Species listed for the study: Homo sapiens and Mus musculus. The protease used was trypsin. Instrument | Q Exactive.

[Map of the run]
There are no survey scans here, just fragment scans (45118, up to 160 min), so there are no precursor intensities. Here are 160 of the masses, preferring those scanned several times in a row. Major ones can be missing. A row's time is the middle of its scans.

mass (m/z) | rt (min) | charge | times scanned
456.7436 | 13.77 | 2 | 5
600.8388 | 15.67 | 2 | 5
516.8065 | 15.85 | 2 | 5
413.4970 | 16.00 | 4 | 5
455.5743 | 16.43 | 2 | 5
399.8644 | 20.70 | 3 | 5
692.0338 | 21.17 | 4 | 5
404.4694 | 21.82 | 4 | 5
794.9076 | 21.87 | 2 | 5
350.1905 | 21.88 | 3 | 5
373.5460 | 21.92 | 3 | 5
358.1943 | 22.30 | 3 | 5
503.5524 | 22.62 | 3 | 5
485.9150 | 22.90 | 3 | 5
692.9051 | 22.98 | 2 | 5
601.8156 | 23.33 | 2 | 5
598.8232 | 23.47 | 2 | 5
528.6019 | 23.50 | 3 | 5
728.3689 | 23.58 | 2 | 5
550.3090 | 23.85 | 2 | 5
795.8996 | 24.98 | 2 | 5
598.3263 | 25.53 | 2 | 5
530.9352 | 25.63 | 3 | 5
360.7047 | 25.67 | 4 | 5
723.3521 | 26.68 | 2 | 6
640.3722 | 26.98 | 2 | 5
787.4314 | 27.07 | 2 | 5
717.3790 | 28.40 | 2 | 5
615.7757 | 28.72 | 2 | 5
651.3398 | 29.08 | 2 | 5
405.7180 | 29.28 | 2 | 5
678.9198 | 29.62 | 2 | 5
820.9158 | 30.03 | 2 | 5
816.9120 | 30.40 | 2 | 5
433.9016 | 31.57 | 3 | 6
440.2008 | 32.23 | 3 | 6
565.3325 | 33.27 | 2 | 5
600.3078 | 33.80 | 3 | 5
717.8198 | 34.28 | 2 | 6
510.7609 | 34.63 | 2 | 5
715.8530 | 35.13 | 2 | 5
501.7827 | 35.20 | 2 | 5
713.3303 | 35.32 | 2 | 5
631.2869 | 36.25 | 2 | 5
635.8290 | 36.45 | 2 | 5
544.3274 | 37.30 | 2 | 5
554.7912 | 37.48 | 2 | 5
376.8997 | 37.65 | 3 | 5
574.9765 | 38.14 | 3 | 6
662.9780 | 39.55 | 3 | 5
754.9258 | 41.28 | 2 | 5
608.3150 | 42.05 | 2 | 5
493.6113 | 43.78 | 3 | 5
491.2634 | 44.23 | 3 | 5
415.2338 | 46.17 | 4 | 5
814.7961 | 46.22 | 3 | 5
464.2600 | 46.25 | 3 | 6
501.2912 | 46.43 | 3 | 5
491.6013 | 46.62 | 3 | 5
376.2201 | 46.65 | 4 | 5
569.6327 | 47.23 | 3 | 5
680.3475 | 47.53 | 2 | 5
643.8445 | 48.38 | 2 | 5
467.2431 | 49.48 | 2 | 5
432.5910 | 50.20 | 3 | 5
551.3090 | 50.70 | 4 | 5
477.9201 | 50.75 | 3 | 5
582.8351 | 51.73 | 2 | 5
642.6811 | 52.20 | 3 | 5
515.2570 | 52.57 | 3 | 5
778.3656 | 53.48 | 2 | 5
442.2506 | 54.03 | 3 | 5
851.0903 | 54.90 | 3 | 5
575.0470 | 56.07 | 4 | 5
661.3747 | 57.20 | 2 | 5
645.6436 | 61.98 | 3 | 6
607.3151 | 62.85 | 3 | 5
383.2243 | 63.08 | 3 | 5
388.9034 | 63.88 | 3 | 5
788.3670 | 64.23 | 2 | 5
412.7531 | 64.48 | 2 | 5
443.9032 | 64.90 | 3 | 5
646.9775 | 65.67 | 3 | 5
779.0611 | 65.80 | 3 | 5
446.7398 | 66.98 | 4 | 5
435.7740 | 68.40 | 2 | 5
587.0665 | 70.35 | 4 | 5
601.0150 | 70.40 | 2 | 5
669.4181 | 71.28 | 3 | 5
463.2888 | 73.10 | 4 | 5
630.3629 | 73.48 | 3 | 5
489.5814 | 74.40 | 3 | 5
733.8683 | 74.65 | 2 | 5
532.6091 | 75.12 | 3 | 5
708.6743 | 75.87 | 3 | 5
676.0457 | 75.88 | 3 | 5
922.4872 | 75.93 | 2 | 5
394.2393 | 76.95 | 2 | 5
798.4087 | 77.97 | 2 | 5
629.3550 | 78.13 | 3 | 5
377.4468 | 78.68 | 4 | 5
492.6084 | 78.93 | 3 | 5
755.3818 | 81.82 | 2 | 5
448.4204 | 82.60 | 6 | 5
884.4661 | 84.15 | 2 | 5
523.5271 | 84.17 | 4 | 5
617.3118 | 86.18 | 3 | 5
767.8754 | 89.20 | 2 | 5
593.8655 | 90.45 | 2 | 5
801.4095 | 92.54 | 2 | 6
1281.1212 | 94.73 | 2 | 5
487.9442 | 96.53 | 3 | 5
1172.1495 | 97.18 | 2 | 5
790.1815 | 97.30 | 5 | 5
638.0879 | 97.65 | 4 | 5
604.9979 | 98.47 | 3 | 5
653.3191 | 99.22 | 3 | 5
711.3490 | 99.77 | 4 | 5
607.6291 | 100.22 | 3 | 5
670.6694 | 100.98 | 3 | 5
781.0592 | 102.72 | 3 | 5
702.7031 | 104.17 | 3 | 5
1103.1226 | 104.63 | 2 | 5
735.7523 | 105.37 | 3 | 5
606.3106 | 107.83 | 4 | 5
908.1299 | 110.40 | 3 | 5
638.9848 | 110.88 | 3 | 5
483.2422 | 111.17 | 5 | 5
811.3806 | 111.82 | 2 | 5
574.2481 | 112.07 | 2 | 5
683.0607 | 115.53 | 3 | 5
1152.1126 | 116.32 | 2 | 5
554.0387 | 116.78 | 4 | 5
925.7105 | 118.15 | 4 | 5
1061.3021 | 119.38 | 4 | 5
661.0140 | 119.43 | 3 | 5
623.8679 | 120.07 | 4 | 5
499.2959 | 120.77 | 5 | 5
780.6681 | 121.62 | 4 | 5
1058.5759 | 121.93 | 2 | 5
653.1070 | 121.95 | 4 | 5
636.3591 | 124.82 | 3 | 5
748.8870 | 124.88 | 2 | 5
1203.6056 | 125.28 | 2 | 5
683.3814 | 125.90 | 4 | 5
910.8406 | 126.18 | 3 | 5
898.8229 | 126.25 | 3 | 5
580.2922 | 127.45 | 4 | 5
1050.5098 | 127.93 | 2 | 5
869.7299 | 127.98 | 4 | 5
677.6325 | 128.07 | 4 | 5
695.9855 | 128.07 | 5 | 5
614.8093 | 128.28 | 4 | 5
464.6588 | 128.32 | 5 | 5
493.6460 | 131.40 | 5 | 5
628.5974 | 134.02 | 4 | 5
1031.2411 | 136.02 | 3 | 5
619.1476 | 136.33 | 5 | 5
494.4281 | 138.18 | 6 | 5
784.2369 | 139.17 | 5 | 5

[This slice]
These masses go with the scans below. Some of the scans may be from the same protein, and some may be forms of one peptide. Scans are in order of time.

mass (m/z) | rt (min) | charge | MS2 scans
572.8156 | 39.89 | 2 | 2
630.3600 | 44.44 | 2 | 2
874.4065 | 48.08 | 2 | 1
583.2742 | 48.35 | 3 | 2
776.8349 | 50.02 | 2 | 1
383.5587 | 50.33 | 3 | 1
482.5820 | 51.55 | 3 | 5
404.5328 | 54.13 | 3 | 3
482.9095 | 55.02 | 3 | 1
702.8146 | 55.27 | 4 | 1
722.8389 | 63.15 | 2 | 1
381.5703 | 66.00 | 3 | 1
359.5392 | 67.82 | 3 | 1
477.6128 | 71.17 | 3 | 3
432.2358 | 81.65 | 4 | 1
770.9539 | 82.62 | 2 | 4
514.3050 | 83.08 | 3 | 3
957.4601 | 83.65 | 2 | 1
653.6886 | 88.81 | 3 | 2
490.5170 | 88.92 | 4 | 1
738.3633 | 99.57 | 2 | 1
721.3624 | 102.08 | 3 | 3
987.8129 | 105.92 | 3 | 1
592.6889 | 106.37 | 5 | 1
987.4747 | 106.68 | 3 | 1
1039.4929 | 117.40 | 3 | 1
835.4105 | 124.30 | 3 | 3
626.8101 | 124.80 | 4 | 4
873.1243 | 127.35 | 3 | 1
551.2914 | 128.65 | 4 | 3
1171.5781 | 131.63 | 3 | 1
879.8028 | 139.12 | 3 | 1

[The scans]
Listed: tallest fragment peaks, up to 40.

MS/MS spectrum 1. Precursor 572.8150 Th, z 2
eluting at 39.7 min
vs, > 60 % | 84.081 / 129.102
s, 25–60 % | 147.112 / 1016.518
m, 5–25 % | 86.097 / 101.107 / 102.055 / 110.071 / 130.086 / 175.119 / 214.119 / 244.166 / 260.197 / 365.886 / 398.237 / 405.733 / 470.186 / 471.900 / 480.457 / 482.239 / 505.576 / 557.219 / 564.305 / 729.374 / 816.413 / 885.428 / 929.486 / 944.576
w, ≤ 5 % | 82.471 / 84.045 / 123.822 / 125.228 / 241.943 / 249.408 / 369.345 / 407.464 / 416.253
Best candidate: KSLSPEQDIK
Match confidence: high, 99%
Marked peaks: 129.102 y1-H2O, 84.081 imm(K-NH3), 1016.518 y9, 147.112 y1, 260.197 y2, 86.097 imm(L/I), 729.374 y6, 929.486 y8, 885.428 b8, 816.413 y7, 470.186 internal-PEQD, 130.086 y1-NH3, 101.107 a1, 564.305 precursor-NH3²⁺, 102.055 imm(E), 398.237 b4-H2O, 416.253 b4, 84.045 imm(E-H2O)

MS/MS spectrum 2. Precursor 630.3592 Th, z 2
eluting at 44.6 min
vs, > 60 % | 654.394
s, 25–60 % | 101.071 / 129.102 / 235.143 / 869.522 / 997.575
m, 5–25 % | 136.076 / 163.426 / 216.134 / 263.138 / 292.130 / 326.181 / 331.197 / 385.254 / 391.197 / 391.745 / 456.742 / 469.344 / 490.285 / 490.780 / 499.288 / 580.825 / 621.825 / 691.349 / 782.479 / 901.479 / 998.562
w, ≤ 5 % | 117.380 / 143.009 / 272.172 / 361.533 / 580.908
Best candidate: VYQSKPATLPR
Match confidence: high, 99%
Marked peaks: 654.394 y6, 869.522 y8, 235.143 a2, 101.071 imm(Q), 997.575 y9, 580.825 y10²⁺, 136.076 imm(Y), 490.780 y9-NH3²⁺, 216.134 internal-SK, 490.285 y9-H2O²⁺, 782.479 y7, 292.130 internal-YQ, 263.138 b2, 499.288 y9²⁺, 391.197 b3, 385.254 y3, 391.745 y7²⁺, 272.172 y2

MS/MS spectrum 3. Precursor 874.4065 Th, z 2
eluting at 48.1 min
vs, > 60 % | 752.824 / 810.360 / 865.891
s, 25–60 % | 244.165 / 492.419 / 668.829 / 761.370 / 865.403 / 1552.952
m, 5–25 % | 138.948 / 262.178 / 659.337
Best candidate: FGERRDEQMEPEPK
Match confidence: low, 60%
Marked peaks: 865.891 precursor-NH3²⁺, 752.824 b12²⁺, 865.403 precursor-H2O²⁺, 244.165 y2, 761.370 b6

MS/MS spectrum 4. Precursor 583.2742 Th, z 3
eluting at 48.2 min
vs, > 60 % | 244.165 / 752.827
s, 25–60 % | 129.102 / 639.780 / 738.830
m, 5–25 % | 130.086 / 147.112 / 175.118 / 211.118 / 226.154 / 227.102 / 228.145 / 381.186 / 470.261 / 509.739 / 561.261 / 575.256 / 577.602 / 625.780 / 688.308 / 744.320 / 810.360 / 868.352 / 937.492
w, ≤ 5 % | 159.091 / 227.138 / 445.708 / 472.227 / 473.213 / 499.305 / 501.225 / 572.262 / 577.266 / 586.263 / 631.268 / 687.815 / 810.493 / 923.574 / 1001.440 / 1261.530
Best candidate: FGERRDEQMEPEPK
Match confidence: high, 99%
Marked peaks: 752.827 b12²⁺, 244.165 y2, 639.780 b10²⁺, 129.102 y1-H2O, 147.112 y1, 226.154 y2-H2O, 688.308 b11²⁺, 575.256 b9²⁺, 130.086 y1-NH3, 381.186 b6²⁺, 509.739 b8²⁺, 470.261 y4, 227.102 internal-EP, 744.320 b12-NH3²⁺, 577.602 precursor-NH3³⁺, 631.268 b10-NH3²⁺, 1261.530 b10-NH3, 577.266 precursor-H2O³⁺, 227.138 y2-NH3, 501.225 b8-NH3²⁺, 445.708 b7²⁺, 472.227 b4-H2O, 473.213 b4-NH3, 1001.440 b8-NH3

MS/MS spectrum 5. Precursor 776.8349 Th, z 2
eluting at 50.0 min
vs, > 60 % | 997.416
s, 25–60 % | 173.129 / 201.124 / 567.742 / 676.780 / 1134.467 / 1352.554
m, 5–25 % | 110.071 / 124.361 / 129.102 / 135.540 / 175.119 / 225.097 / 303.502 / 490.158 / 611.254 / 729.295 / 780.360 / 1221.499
Best candidate: TVMSHGC[Carbamidomethyl]ENFNTR
Match confidence: high, 99%
Marked peaks: 997.416 y8, 173.129 a2, 567.742 y9²⁺, 201.124 b2, 676.780 y11²⁺, 1352.554 y11, 1134.467 y9, 110.071 imm(H), 1221.499 y10, 175.119 y1, 611.254 y10²⁺, 225.097 internal-SH, 780.360 y6

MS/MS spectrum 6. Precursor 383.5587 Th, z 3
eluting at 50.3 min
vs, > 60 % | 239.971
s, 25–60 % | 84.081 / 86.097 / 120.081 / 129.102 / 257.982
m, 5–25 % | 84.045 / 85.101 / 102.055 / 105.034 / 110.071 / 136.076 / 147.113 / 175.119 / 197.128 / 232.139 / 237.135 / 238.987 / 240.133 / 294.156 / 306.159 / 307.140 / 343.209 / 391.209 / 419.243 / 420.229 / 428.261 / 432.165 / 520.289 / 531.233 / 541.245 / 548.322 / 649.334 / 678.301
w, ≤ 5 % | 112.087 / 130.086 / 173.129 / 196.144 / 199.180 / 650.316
Best candidate: HGVPPLKLC[Carbamidomethyl]K
Match confidence: high, 99%
Marked peaks: 129.102 y1-H2O, 86.097 imm(L/I), 84.081 imm(K-NH3), 110.071 imm(H), 294.156 b3, 391.209 b4, 548.322 y4, 147.113 y1, 307.140 y2, 420.229 y3, 428.261 y7²⁺, 130.086 y1-NH3

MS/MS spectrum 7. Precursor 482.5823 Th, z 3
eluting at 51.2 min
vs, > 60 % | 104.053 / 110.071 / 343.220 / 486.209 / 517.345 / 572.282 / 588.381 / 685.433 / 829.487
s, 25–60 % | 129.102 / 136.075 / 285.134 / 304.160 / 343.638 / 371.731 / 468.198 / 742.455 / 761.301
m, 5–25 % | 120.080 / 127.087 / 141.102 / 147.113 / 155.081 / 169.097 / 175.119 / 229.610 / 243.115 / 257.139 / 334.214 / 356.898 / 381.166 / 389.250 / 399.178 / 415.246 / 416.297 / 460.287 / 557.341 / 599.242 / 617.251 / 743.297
Best candidate: HFNSMSGPATLRK
Match confidence: high, 99%
Marked peaks: 588.381 y5, 110.071 imm(H), 343.220 y6²⁺, 486.209 b4, 517.345 y4, 104.053 imm(M), 685.433 y6, 829.487 y8, 285.134 b2, 742.455 y7, 761.301 b7, 129.102 y1-H2O, 371.731 y7²⁺, 343.638 b6-H2O²⁺, 468.198 b4-H2O, 257.139 a2, 334.214 y6-H2O²⁺, 617.251 b5, 743.297 b7-H2O, 127.087 internal-GP-CO, 416.297 y3, 399.178 b3, 381.166 b3-H2O, 599.242 b5-H2O, 147.113 y1, 155.081 internal-GP, 141.102 internal-PA-CO, 120.080 imm(F), 415.246 y8²⁺, 169.097 internal-PA

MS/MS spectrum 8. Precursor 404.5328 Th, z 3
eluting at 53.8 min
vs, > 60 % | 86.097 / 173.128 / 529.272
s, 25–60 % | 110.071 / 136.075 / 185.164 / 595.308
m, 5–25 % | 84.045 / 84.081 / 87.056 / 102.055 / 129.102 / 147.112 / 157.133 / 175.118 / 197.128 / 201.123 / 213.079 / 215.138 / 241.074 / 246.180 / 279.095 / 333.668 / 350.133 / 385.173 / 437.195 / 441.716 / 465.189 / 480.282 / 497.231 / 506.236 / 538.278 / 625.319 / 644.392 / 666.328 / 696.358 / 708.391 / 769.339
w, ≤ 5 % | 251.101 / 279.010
Best candidate: SLEICHPQER
Match confidence: high, 99%
Marked peaks: 173.128 a2, 86.097 imm(L/I), 529.272 y4, 110.071 imm(H), 769.339 y6, 497.231 y8-H2O²⁺, 175.118 y1, 333.668 y5²⁺, 201.123 b2, 506.236 y8²⁺, 385.173 y6²⁺, 241.074 internal-CH, 666.328 y5, 84.045 imm(E-H2O), 213.079 internal-CH-CO, 102.055 imm(E), 441.716 y7²⁺

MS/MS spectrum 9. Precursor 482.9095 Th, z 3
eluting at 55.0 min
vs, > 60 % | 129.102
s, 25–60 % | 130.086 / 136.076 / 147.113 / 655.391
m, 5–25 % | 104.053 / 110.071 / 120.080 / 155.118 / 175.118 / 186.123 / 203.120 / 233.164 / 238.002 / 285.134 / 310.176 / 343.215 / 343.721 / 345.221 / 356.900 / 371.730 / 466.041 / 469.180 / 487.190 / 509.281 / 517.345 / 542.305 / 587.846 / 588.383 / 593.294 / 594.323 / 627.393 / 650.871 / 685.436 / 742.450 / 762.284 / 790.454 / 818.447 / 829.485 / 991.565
Relative to scan 7, the neutral mass is about 0.98 Da heavier. Recurring here: scan 7's y1, y4, y5, y6, y6²⁺, y7, y7²⁺ and y8. Shifted by that mass: scan 7's b4 to 487.190, b7 to 762.284.
Best candidate: HFN[Deamidated]SMSGPATLRK
Match confidence: fairly high, 95%
Marked peaks: 129.102 y1-H2O, 147.113 y1, 130.086 y1-NH3, 110.071 imm(H), 120.080 imm(F), 343.215 y6²⁺, 517.345 y4, 104.053 imm(M), 588.383 y5, 685.436 y6, 371.730 y7²⁺, 762.284 b7, 742.450 y7, 469.180 b4-H2O, 285.134 b2, 829.485 y8, 487.190 b4

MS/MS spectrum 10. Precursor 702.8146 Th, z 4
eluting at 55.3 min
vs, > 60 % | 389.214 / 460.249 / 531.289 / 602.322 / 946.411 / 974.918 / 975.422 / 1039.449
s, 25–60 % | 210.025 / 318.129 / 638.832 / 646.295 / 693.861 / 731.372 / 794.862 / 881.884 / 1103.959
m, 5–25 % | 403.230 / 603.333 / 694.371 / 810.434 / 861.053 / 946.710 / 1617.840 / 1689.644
Best candidate: LVEDERSDREETESSEGEEAAAGGGAK
Match confidence: fairly high, 90%
Marked peaks: 602.322 y8, 531.289 y7, 975.422 b17²⁺ M+1, 946.411 b16²⁺, 1039.449 b18²⁺, 389.214 y5, 460.249 y6, 974.918 b17²⁺, 1103.959 b19²⁺, 881.884 b15²⁺, 731.372 y9, 318.129 internal-TES, 794.862 b13²⁺

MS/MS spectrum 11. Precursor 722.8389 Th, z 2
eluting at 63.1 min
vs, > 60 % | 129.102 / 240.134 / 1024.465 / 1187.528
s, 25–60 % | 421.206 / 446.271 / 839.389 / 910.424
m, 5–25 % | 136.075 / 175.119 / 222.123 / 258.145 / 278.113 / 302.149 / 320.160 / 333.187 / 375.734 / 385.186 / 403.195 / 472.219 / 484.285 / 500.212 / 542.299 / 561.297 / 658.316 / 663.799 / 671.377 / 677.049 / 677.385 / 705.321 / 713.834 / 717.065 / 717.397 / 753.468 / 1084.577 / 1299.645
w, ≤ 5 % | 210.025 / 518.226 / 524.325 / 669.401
Best candidate: EKYNADYDLSAR
Match confidence: fairly high, 90%
Marked peaks: 1187.528 y10, 240.134 b2-H2O, 1024.465 y9, 839.389 y7, 910.424 y8, 446.271 y4, 421.206 b3, 713.834 precursor-H2O²⁺, 258.145 b2, 658.316 y11²⁺, 403.195 b3-H2O, 561.297 y5, 136.075 imm(Y), 175.119 y1, 333.187 y3, 278.113 internal-YN, 518.226 b4-NH3

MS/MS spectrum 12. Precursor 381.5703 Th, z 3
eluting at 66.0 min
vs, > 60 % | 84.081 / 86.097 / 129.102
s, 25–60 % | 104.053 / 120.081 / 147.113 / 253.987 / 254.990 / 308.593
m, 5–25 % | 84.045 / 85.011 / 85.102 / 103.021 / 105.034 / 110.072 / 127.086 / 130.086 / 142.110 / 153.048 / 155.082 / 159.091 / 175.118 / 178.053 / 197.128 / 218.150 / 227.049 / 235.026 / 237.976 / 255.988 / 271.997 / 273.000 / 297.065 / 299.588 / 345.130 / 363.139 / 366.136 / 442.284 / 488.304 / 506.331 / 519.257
Best candidate: MKGPIKDLIK
Match confidence: fairly high, 90%
Marked peaks: 129.102 y1-H2O, 86.097 imm(L/I), 84.081 imm(K-NH3), 147.113 y1, 104.053 imm(M), 130.086 y1-NH3, 442.284 y8²⁺, 506.331 y9²⁺, 488.304 y4

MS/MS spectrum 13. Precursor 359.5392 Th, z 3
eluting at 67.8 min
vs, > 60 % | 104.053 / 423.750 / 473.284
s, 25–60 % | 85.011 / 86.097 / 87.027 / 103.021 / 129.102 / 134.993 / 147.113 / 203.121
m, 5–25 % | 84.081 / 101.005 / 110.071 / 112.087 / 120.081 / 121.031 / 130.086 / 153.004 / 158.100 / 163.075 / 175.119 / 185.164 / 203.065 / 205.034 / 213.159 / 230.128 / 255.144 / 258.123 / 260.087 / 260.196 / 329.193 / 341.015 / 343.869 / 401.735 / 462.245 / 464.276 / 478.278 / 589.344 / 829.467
Best candidate: MVTRFLGPR
Match confidence: high, 99%
Marked peaks: 473.284 y8²⁺, 423.750 y7²⁺, 104.053 imm(M), 86.097 imm(L/I), 203.121 a2, 175.119 y1, 120.081 imm(F), 329.193 y3, 589.344 y5, 112.087 imm(R-NH3), 464.276 y8-H2O²⁺, 829.467 y7-NH3, 255.144 y2-NH3

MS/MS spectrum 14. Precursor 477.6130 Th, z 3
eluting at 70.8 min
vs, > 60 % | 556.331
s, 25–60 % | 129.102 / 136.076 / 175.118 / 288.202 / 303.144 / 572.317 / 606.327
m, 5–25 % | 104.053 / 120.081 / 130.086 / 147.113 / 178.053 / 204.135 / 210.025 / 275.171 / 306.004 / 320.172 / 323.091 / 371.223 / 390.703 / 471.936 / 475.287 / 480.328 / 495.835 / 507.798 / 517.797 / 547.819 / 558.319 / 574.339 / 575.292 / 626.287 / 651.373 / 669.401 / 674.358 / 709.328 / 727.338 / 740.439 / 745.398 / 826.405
Best candidate: YRPGTVALREIR
Match confidence: high, 99%
Marked peaks: 556.331 y10²⁺, 288.202 y2, 303.144 b2-NH3, 572.317 b10²⁺, 136.076 imm(Y), 175.118 y1, 740.439 y6-NH3, 575.292 b5, 320.172 b2, 507.798 b9²⁺, 745.398 b7, 669.401 y5-NH3, 674.358 b6, 371.223 y10³⁺, 547.819 y10-NH3²⁺, 471.936 precursor-NH3³⁺

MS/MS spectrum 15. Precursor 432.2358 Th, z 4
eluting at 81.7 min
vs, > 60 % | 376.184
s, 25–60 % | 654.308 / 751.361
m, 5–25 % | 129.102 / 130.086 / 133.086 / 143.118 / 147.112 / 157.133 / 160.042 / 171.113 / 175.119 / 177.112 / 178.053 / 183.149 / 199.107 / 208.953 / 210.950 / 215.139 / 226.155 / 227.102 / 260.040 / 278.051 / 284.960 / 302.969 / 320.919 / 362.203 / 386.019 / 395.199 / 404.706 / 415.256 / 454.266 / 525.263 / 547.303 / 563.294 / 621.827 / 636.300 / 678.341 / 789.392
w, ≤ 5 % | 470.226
Best candidate: IEGLAPKLDPEEMKR
Match confidence: fairly high, 90%
Marked peaks: 395.199 y6²⁺, 789.392 y6, 621.827 y10²⁺, 175.119 y1, 563.294 y4, 215.139 a2

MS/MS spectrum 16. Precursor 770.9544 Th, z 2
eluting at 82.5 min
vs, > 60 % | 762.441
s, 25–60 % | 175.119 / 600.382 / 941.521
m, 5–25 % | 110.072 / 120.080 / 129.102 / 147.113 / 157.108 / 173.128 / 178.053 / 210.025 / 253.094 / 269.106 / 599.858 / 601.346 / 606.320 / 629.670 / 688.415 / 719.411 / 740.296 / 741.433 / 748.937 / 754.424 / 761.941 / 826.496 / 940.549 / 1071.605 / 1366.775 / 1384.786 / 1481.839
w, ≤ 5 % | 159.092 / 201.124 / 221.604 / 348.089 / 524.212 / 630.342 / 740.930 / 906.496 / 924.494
Best candidate: RVTIMPKDIQLAR
Match confidence: high, 99%
Marked peaks: 762.441 precursor-NH3²⁺, 600.382 y5, 941.521 b8, 175.119 y1, 601.346 b5, 940.549 y8, 1384.786 y12, 761.941 precursor-H2O²⁺, 1366.775 b12, 173.128 internal-VT-CO, 157.108 y1-H2O, 1071.605 y9, 826.496 b7, 924.494 b8-NH3, 201.124 internal-VT

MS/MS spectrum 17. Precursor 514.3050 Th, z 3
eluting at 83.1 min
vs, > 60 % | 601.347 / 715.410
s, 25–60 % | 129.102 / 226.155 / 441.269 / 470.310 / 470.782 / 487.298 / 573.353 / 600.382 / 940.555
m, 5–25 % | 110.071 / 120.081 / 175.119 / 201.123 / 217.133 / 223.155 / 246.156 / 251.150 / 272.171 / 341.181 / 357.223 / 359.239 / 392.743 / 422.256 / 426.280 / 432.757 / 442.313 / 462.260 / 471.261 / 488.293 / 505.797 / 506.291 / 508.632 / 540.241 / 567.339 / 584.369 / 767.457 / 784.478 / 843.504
The same neutral mass as scan 16, at another charge. The peaks in common include scan 16's b5, y1, y5 and y8.
Best candidate: RVTIMPKDIQLAR
Match confidence: high, 99%
Marked peaks: 601.347 b5, 715.410 y6, 470.310 b4, 226.155 internal-PK, 600.382 y5, 573.353 a5, 940.555 y8, 487.298 y4, 470.782 y8²⁺, 471.261 b8²⁺, 175.119 y1, 843.504 y7, 120.081 b2-NH3²⁺, 442.313 a4, 359.239 y3, 462.260 b8-H2O²⁺, 357.223 b3, 341.181 internal-PKD, 508.632 precursor-NH3³⁺, 246.156 y2, 422.256 y7²⁺, 201.123 internal-VT

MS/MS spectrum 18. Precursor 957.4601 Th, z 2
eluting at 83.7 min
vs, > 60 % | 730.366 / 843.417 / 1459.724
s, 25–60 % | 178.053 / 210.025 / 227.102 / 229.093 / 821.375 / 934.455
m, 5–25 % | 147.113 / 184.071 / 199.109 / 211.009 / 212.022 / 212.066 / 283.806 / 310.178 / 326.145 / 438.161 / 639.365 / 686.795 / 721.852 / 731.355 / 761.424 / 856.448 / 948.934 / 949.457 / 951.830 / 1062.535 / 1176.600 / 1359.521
Best candidate: NNPEPWNKLGPNDQYK
Match confidence: high, 99%
Marked peaks: 1459.724 y12, 843.417 y14²⁺, 730.366 y12²⁺, 821.375 y7, 229.093 b2, 227.102 internal-PE, 934.455 y8, 1176.600 y10, 948.934 precursor-NH3²⁺, 326.145 b3, 212.066 b2-NH3, 147.113 y1, 721.852 y12-NH3²⁺, 199.109 internal-PE-CO, 438.161 b4-NH3, 310.178 y2

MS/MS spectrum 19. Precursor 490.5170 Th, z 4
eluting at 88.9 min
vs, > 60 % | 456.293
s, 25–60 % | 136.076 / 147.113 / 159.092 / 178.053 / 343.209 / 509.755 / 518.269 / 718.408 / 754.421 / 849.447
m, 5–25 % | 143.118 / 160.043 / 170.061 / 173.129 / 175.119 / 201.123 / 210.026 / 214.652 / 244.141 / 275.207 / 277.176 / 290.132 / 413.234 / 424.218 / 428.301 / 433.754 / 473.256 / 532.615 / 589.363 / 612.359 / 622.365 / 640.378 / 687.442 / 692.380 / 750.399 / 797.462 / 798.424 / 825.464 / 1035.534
Best candidate: SRVLPSNAVWMENSKLK
Match confidence: high, 99%
Marked peaks: 456.293 b4, 159.092 imm(W), 849.447 y7, 754.421 b7, 718.408 y6, 147.113 y1, 509.755 y8-NH3²⁺, 343.209 b3, 518.269 y8²⁺, 1035.534 y8, 640.378 b6, 825.464 b8, 244.141 b2, 797.462 a8, 589.363 y5, 413.234 b8²⁺, 622.365 b6-H2O, 277.176 b5²⁺, 428.301 a4

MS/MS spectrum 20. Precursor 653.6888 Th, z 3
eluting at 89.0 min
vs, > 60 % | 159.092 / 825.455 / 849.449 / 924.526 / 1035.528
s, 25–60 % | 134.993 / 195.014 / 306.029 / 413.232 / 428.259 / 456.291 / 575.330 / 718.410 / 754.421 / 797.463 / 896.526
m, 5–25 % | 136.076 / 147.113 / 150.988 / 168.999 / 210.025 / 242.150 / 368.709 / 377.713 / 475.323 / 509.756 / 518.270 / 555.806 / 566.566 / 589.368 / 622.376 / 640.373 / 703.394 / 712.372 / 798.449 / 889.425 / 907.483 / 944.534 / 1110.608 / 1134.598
The same neutral mass as scan 19, at another charge and at about the same time. Recurring here: that scan's b8, b8²⁺, y1, y5, y6, y7, y8 and y8²⁺.
Best candidate: SRVLPSNAVWMENSKLK
Match confidence: high, 99%
Marked peaks: 1035.528 y8, 825.455 b8, 849.449 y7, 159.092 imm(W), 924.526 b9, 754.421 b7, 413.232 b8²⁺, 718.410 y6, 456.291 b4, 896.526 a9, 797.463 a8, 368.709 b7-H2O²⁺, 509.756 y8-NH3²⁺, 377.713 b7²⁺, 518.270 y8²⁺, 589.368 y5, 1134.598 y9, 147.113 y1, 555.806 b10²⁺, 640.373 b6, 1110.608 b10, 475.323 y4

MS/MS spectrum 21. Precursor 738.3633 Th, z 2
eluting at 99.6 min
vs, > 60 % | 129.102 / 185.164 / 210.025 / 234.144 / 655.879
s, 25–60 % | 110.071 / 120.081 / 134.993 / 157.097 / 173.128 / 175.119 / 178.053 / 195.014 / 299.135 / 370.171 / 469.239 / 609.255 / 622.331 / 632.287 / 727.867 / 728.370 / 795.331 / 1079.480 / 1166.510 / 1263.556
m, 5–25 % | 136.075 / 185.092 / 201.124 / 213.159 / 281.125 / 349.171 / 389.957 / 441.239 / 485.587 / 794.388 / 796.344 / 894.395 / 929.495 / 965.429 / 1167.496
Best candidate: VLPSNAVWMEN[Deamidated]SK
Match confidence: high, 99%
Marked peaks: 129.102 y1-H2O, 185.164 a2, 234.144 y2, 632.287 y11²⁺, 1263.556 y11, 795.331 y6, 469.239 internal-PSNAV, 370.171 internal-PSNA, 1166.510 y10, 1079.480 y9, 299.135 internal-PSN, 609.255 y5, 349.171 y3, 894.395 y7, 965.429 y8, 213.159 b2, 281.125 internal-PSN-H2O

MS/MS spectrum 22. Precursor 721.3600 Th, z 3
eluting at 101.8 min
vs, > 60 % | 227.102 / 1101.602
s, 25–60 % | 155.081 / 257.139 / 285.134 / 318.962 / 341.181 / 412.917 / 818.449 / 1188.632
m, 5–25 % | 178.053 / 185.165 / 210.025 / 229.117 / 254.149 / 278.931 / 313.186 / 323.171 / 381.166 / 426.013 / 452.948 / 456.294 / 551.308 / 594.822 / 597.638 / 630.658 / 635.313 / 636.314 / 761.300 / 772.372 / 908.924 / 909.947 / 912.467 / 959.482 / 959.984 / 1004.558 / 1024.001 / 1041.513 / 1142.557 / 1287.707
Best candidate: HFNSMSGPATLRKDYLVEP
Match confidence: fairly high, 90%
Marked peaks: 227.102 y2-H2O, 285.134 b2, 257.139 a2, 959.984 b17²⁺ M+1, 909.947 b16²⁺, 761.300 b7, 959.482 b17²⁺, 1024.001 b18²⁺, 381.166 b3-H2O

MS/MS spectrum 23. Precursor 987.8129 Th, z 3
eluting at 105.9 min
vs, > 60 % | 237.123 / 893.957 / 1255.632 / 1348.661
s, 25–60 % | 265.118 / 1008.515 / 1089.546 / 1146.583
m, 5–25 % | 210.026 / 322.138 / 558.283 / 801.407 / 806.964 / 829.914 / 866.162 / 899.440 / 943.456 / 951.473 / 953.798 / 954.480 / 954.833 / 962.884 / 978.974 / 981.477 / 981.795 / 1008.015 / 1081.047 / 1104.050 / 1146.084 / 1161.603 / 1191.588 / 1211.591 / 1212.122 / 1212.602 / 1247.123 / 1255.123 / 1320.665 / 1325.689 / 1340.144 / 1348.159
Best candidate: TYGESMLYLDGQRHFNSMSGPATLRK via the M+2 peak
Match confidence: fairly high, 90%
Marked peaks: 237.123 a2, 1348.661 y24²⁺ M+1, 893.957 y16²⁺, 1255.632 y22²⁺ M+1, 1089.546 y19²⁺, 1008.515 y18²⁺ M+1, 1146.583 y20²⁺ M+1, 265.118 b2, 1008.015 y18²⁺, 1348.159 y24²⁺, 1146.084 y20²⁺, 951.473 y17²⁺, 1161.603 y11, 981.477 precursor-NH3³⁺, 1255.123 y22²⁺, 322.138 b3

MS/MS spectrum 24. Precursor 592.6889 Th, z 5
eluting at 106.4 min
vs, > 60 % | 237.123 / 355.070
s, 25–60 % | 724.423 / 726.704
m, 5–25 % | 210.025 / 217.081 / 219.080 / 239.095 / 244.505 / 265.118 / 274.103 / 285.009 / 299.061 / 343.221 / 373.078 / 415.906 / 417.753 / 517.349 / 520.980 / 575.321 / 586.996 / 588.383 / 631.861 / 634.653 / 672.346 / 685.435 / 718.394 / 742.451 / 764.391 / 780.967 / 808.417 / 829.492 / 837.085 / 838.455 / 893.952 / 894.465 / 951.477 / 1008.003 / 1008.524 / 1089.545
Compared with scan 7, this peptide measures about 1513.68 Da heavier. Recurring here: scan 7's y4, y5, y6, y6²⁺, y7 and y8.
Best candidate: TYGESMLYLDGQRHFNSMSGPATLRK
Match confidence: fairly high, 90%
Marked peaks: 237.123 a2, 726.704 y19³⁺, 829.492 y8, 764.391 y20³⁺, 1089.545 y19²⁺, 265.118 b2, 951.477 y17²⁺, 672.346 y18³⁺, 517.349 y4, 343.221 y6²⁺, 742.451 y7, 837.085 y22³⁺, 1008.003 y18²⁺, 274.103 internal-GES, 588.383 y5, 685.435 y6, 893.952 y16²⁺, 634.653 y17³⁺

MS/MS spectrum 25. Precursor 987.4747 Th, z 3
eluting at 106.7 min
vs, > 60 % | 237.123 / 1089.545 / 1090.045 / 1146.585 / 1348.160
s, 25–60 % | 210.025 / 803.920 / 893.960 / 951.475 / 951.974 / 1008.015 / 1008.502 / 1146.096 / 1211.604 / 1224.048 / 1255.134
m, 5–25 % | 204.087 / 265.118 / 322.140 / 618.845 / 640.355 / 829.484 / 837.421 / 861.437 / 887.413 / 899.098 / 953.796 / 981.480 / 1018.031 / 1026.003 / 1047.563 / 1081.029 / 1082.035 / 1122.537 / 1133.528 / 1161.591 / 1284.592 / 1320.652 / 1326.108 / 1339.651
Best candidate: TYGESMLYLDGQRHFNSMSGPATLRK via the M+1 peak
Match confidence: fairly high, 90%
Marked peaks: 1090.045 y19²⁺ M+1, 237.123 a2, 1089.545 y19²⁺, 1348.160 y24²⁺, 893.960 y16²⁺, 1255.134 y22²⁺, 951.974 y17²⁺ M+1, 1146.096 y20²⁺, 1008.015 y18²⁺, 1211.604 y21²⁺, 951.475 y17²⁺, 265.118 b2, 1161.591 y11, 981.480 precursor-NH3³⁺, 1047.563 y10, 1339.651 y24-NH3²⁺, 829.484 y8, 322.140 b3, 1081.029 y19-NH3²⁺

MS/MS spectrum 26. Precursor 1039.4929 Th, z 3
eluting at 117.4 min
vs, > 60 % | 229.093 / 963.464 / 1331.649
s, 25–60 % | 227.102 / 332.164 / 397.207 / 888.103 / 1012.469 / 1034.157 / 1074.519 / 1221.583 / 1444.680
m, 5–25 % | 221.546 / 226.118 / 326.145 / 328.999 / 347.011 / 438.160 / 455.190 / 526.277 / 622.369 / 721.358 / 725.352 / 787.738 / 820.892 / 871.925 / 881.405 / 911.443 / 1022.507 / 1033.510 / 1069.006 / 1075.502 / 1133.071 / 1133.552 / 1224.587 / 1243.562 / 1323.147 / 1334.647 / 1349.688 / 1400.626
Relative to scan 18, the neutral mass is about 1202.55 Da heavier. Recurring here: scan 18's b2 and b3. Shifted by that mass, divided by the ion's charge: that scan's y1 to 1349.688 (y11 here), y12²⁺ to 1331.649 (y22²⁺ here), y14²⁺ to 1444.680 (y24²⁺ here).
Best candidate: NNPEPWNKLGPNDQYKFYSVNVDYSK
Match confidence: high, 99%
Marked peaks: 1331.649 y22²⁺, 963.464 y24³⁺, 229.093 b2, 1012.469 y17²⁺, 1221.583 y10, 1444.680 y24²⁺, 397.207 y3, 227.102 internal-PE, 1074.519 y9, 438.160 b4-NH3, 911.443 y8, 725.352 y6, 1133.552 b10-NH3, 1323.147 y22-NH3²⁺, 326.145 b3, 1133.071 y19²⁺, 1033.510 precursor-H2O³⁺, 1349.688 y11, 526.277 internal-PWNK, 455.190 b4, 820.892 y13²⁺, 1069.006 y18²⁺

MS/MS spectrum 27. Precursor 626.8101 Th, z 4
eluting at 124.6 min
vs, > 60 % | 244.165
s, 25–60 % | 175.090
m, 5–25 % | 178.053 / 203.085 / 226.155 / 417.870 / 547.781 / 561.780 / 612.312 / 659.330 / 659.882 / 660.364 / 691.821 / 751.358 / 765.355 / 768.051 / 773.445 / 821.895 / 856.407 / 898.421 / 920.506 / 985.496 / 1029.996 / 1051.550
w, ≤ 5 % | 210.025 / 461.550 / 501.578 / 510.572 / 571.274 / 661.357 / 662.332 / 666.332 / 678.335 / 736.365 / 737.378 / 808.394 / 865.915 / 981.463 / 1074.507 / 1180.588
Best candidate: MAPSAEERTTIHEMFLSTLDPK
Match confidence: fairly high, 90%
Marked peaks: 244.165 y2, 175.090 a2, 660.364 y6, 203.085 b2, 226.155 y2-H2O, 768.051 y20³⁺, 920.506 y8, 773.445 y7, 1051.550 y9, 659.330 y11²⁺, 1180.588 y10, 808.394 y14-NH3²⁺

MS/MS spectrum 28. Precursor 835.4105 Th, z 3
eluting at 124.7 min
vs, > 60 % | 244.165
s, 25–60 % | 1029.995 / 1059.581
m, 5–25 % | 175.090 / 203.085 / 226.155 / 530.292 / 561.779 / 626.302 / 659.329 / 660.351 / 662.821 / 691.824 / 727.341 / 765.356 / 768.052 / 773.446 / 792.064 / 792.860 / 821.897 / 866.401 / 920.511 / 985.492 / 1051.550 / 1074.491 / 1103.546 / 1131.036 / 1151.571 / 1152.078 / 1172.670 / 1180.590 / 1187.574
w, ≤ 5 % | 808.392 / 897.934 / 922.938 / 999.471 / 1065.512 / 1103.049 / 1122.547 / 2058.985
Same neutral mass as scan 27, in a different charge state and at about the same time. Recurring here: scan 27's y2, y6, y7, y8, y9, y10, y11²⁺ and y20³⁺.
Best candidate: MAPSAEERTTIHEMFLSTLDPK
Match confidence: fairly high, 90%
Marked peaks: 244.165 y2, 768.052 y20³⁺, 1152.078 y20²⁺ M+1, 175.090 a2, 727.341 b13²⁺, 226.155 y2-H2O, 1187.574 b11, 1131.036 b20²⁺, 1151.571 y20²⁺, 203.085 b2, 1051.550 y9, 792.860 b14²⁺, 1074.491 b10, 866.401 b15²⁺, 659.329 y11²⁺, 920.511 y8, 1103.546 y19²⁺ M+1, 773.446 y7, 1180.590 y10, 662.821 b12²⁺, 660.351 y6, 922.938 b16²⁺, 1103.049 y19²⁺

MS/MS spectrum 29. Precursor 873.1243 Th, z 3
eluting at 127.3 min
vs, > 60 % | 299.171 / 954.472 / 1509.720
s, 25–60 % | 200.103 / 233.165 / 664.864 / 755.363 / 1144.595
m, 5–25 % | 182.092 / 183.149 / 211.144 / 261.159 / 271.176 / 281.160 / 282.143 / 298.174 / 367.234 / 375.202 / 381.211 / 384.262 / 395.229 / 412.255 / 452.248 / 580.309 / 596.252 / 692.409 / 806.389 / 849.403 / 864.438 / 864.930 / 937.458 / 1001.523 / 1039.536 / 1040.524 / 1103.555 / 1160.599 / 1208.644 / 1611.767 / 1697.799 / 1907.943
Best candidate: QGLVAAGKQSSRTFSLTPEASWAPK
Match confidence: very low, 30%
Alternative assignments: GQLVAAGKQSSRTFSLTPEASWAPK [very low, 15%]
Marked peaks under the best match: 299.171 b3, 200.103 internal-AAG, 271.176 a3, 452.248 b5-NH3, 1039.536 y19²⁺, 580.309 b7-NH3, 381.211 b4-NH3, 282.143 b3-NH3, 298.174 y3-NH3, 281.160 b3-H2O

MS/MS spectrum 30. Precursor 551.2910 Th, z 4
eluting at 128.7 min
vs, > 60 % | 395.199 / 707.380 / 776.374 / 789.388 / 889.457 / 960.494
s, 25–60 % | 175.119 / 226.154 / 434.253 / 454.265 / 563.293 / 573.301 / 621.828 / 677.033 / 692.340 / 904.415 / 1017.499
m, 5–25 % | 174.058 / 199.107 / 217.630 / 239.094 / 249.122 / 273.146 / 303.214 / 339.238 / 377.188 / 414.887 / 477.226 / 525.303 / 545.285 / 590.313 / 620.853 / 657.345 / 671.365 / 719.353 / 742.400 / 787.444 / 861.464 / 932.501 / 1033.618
Compared with scan 15, the neutral mass is about 476.22 Da heavier. Recurring here: scan 15's y1, y4, y6, y6²⁺ and y10²⁺.
Best candidate: [Acetyl]-MFRIEGLAPKLDPEEMKR
Match confidence: high, 99%
Marked peaks: 395.199 y6²⁺, 789.388 y6, 776.374 b6, 960.494 b8, 707.380 b12²⁺, 889.457 b7, 621.828 y10²⁺, 563.293 y4, 226.154 internal-PK, 454.265 internal-PKLD, 434.253 y3, 175.119 y1, 1017.499 y8, 677.033 y17³⁺, 692.340 y5, 904.415 y7, 573.301 y9²⁺, 414.887 y10³⁺, 932.501 y16-H2O²⁺, 861.464 a7, 477.226 b3, 174.058 b1, 273.146 y4-H2O²⁺, 303.214 y2, 719.353 b5, 657.345 y11²⁺, 339.238 internal-PKL, 742.400 y13²⁺, 590.313 b4, 217.630 y3²⁺, 545.285 y4-H2O

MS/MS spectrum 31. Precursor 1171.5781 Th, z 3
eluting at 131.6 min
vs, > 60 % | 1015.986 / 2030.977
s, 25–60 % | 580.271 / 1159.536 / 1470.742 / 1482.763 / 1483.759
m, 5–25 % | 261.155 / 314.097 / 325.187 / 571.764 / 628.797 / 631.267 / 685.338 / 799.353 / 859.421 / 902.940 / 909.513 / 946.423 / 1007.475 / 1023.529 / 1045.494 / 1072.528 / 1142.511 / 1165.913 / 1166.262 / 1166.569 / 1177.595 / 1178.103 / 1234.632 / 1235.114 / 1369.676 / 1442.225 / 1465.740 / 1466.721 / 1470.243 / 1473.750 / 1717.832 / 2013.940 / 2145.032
Best candidate: DSENKGPAFVNPLIPESPEEEELFRQGELNK
Match confidence: fairly high, 90%
Marked peaks: 1015.986 y17²⁺, 2030.977 y17, 1159.536 b11, 1483.759 b14 M+1, 1482.763 b14, 580.271 b11²⁺, 1470.742 y26²⁺ M+1, 628.797 b12²⁺, 1178.103 y20²⁺ M+1, 1369.676 b13, 1717.832 y14, 902.940 y15²⁺, 1045.494 b10, 1177.595 y20²⁺, 946.423 b9, 2013.940 y17-NH3, 1465.740 b14-NH3, 799.353 b8, 325.187 internal-NPL, 685.338 b13²⁺, 1072.528 y18²⁺, 1007.475 y17-NH3²⁺, 571.764 b11-NH3²⁺, 859.421 y14²⁺, 1142.511 b11-NH3, 261.155 y2, 314.097 b3-H2O, 1470.243 y26²⁺, 631.267 b6

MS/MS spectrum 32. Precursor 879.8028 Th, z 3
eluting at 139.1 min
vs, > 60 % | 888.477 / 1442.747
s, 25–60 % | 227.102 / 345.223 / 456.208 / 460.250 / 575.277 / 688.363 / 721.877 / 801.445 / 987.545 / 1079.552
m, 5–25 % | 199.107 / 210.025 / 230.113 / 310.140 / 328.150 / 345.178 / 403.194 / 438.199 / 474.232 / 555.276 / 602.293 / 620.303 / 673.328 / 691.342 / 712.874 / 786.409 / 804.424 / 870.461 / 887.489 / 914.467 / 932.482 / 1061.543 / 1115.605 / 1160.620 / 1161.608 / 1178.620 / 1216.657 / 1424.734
Best candidate: VRVMIGDEFVTKLSAVSLSNDTVR via the M+1 peak
Match confidence: low, 60%
Marked peaks: 688.363 b12²⁺, 691.342 y6, 673.328 y6-H2O, 804.424 y7, 786.409 y7-H2O, 1061.543 y10

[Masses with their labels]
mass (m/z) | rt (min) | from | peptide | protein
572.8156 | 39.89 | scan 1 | KSLSPEQDIK | ACOT9
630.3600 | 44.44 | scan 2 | VYQSKPATLPR | MTNAP1
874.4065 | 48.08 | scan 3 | FGERRDEQMEPEPK (uncertain) | PTCD1, if the peptide is right
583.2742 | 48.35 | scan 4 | FGERRDEQMEPEPK | PTCD1
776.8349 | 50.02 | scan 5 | TVMSHGC[Carbamidomethyl]ENFNTR | MTNAP1
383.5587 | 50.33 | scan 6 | HGVPPLKLC[Carbamidomethyl]K | GLIPR2
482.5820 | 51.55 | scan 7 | HFNSMSGPATLRK | ACOT9
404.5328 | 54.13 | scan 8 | SLEICHPQER | ACOT9
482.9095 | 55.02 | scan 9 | HFN[Deamidated]SMSGPATLRK | ACOT9
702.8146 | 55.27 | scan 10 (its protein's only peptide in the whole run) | LVEDERSDREETESSEGEEAAAGGGAK | CERS2 (rests on one peptide)
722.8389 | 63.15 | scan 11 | EKYNADYDLSAR | -
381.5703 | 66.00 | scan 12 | MKGPIKDLIK | MTNAP1
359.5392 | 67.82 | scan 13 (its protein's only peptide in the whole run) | MVTRFLGPR | UQCR11 (rests on one peptide)
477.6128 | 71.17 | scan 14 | YRPGTVALREIR | H3C1 (or a close relative)
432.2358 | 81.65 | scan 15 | IEGLAPKLDPEEMKR | TOMM5
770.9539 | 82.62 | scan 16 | RVTIMPKDIQLAR | H3C1 (or a close relative)
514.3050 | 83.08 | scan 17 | RVTIMPKDIQLAR | H3C1 (or a close relative)
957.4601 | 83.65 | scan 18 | NNPEPWNKLGPNDQYK | NDUFA4
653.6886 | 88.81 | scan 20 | SRVLPSNAVWMENSKLK | ACOT9
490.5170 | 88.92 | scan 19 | SRVLPSNAVWMENSKLK | ACOT9
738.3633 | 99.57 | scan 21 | VLPSNAVWMEN[Deamidated]SK | ACOT9
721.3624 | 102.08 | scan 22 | HFNSMSGPATLRKDYLVEP | ACOT9
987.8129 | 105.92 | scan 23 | TYGESMLYLDGQRHFNSMSGPATLRK via the M+2 peak | ACOT9
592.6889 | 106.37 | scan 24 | TYGESMLYLDGQRHFNSMSGPATLRK | ACOT9
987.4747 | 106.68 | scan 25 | TYGESMLYLDGQRHFNSMSGPATLRK via the M+1 peak | ACOT9
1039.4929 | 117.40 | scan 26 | NNPEPWNKLGPNDQYKFYSVNVDYSK | NDUFA4
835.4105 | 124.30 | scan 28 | MAPSAEERTTIHEMFLSTLDPK | ACOT9
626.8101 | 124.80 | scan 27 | MAPSAEERTTIHEMFLSTLDPK | ACOT9
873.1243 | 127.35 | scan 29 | QGLVAAGKQSSRTFSLTPEASWAPK (only a guess) | -
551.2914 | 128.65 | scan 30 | [Acetyl]-MFRIEGLAPKLDPEEMKR | TOMM5
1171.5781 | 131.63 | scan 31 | DSENKGPAFVNPLIPESPEEEELFRQGELNK | ACOT9
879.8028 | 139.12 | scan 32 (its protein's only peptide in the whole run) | VRVMIGDEFVTKLSAVSLSNDTVR via the M+1 peak (uncertain) | Zbed5, if the peptide is right (rests on one peptide)

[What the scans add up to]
- Scans 1, 7, 8, 9, 19, 20, 21, 22, 23, 24, 25, 27, 28 and 31: 9 peptides of Acyl-coenzyme A thioesterase 9, mitochondrial (ACOT9, Q9Y305). These scans cover residues 157-166, 207-237, 251-272, 278-304 and 408-439 of its 439 residues.
- Scans 2, 5 and 12: 3 peptides of Mitochondrial nucleoid-associated protein 1 (MTNAP1, Q9BSJ5). These scans cover residues 41-51, 55-64 and 326-338 of its 609 residues.
- Scans 14, 16 and 17: 2 peptides of Histone H3.1 (H3C1, P68431). These scans cover residues 42-53 and 117-129 of its 136 residues. Each could also come from a close relative.
- Scans 15 and 30: 2 peptides of Mitochondrial import receptor subunit TOM5 homolog (TOMM5, Q8N4H5). These scans cover residues 1-18 of its 51 residues.
- Scans 18 and 26: 2 peptides of Cytochrome c oxidase subunit NDUFA4 (NDUFA4, O00483). These scans cover residues 48-73 of its 81 residues.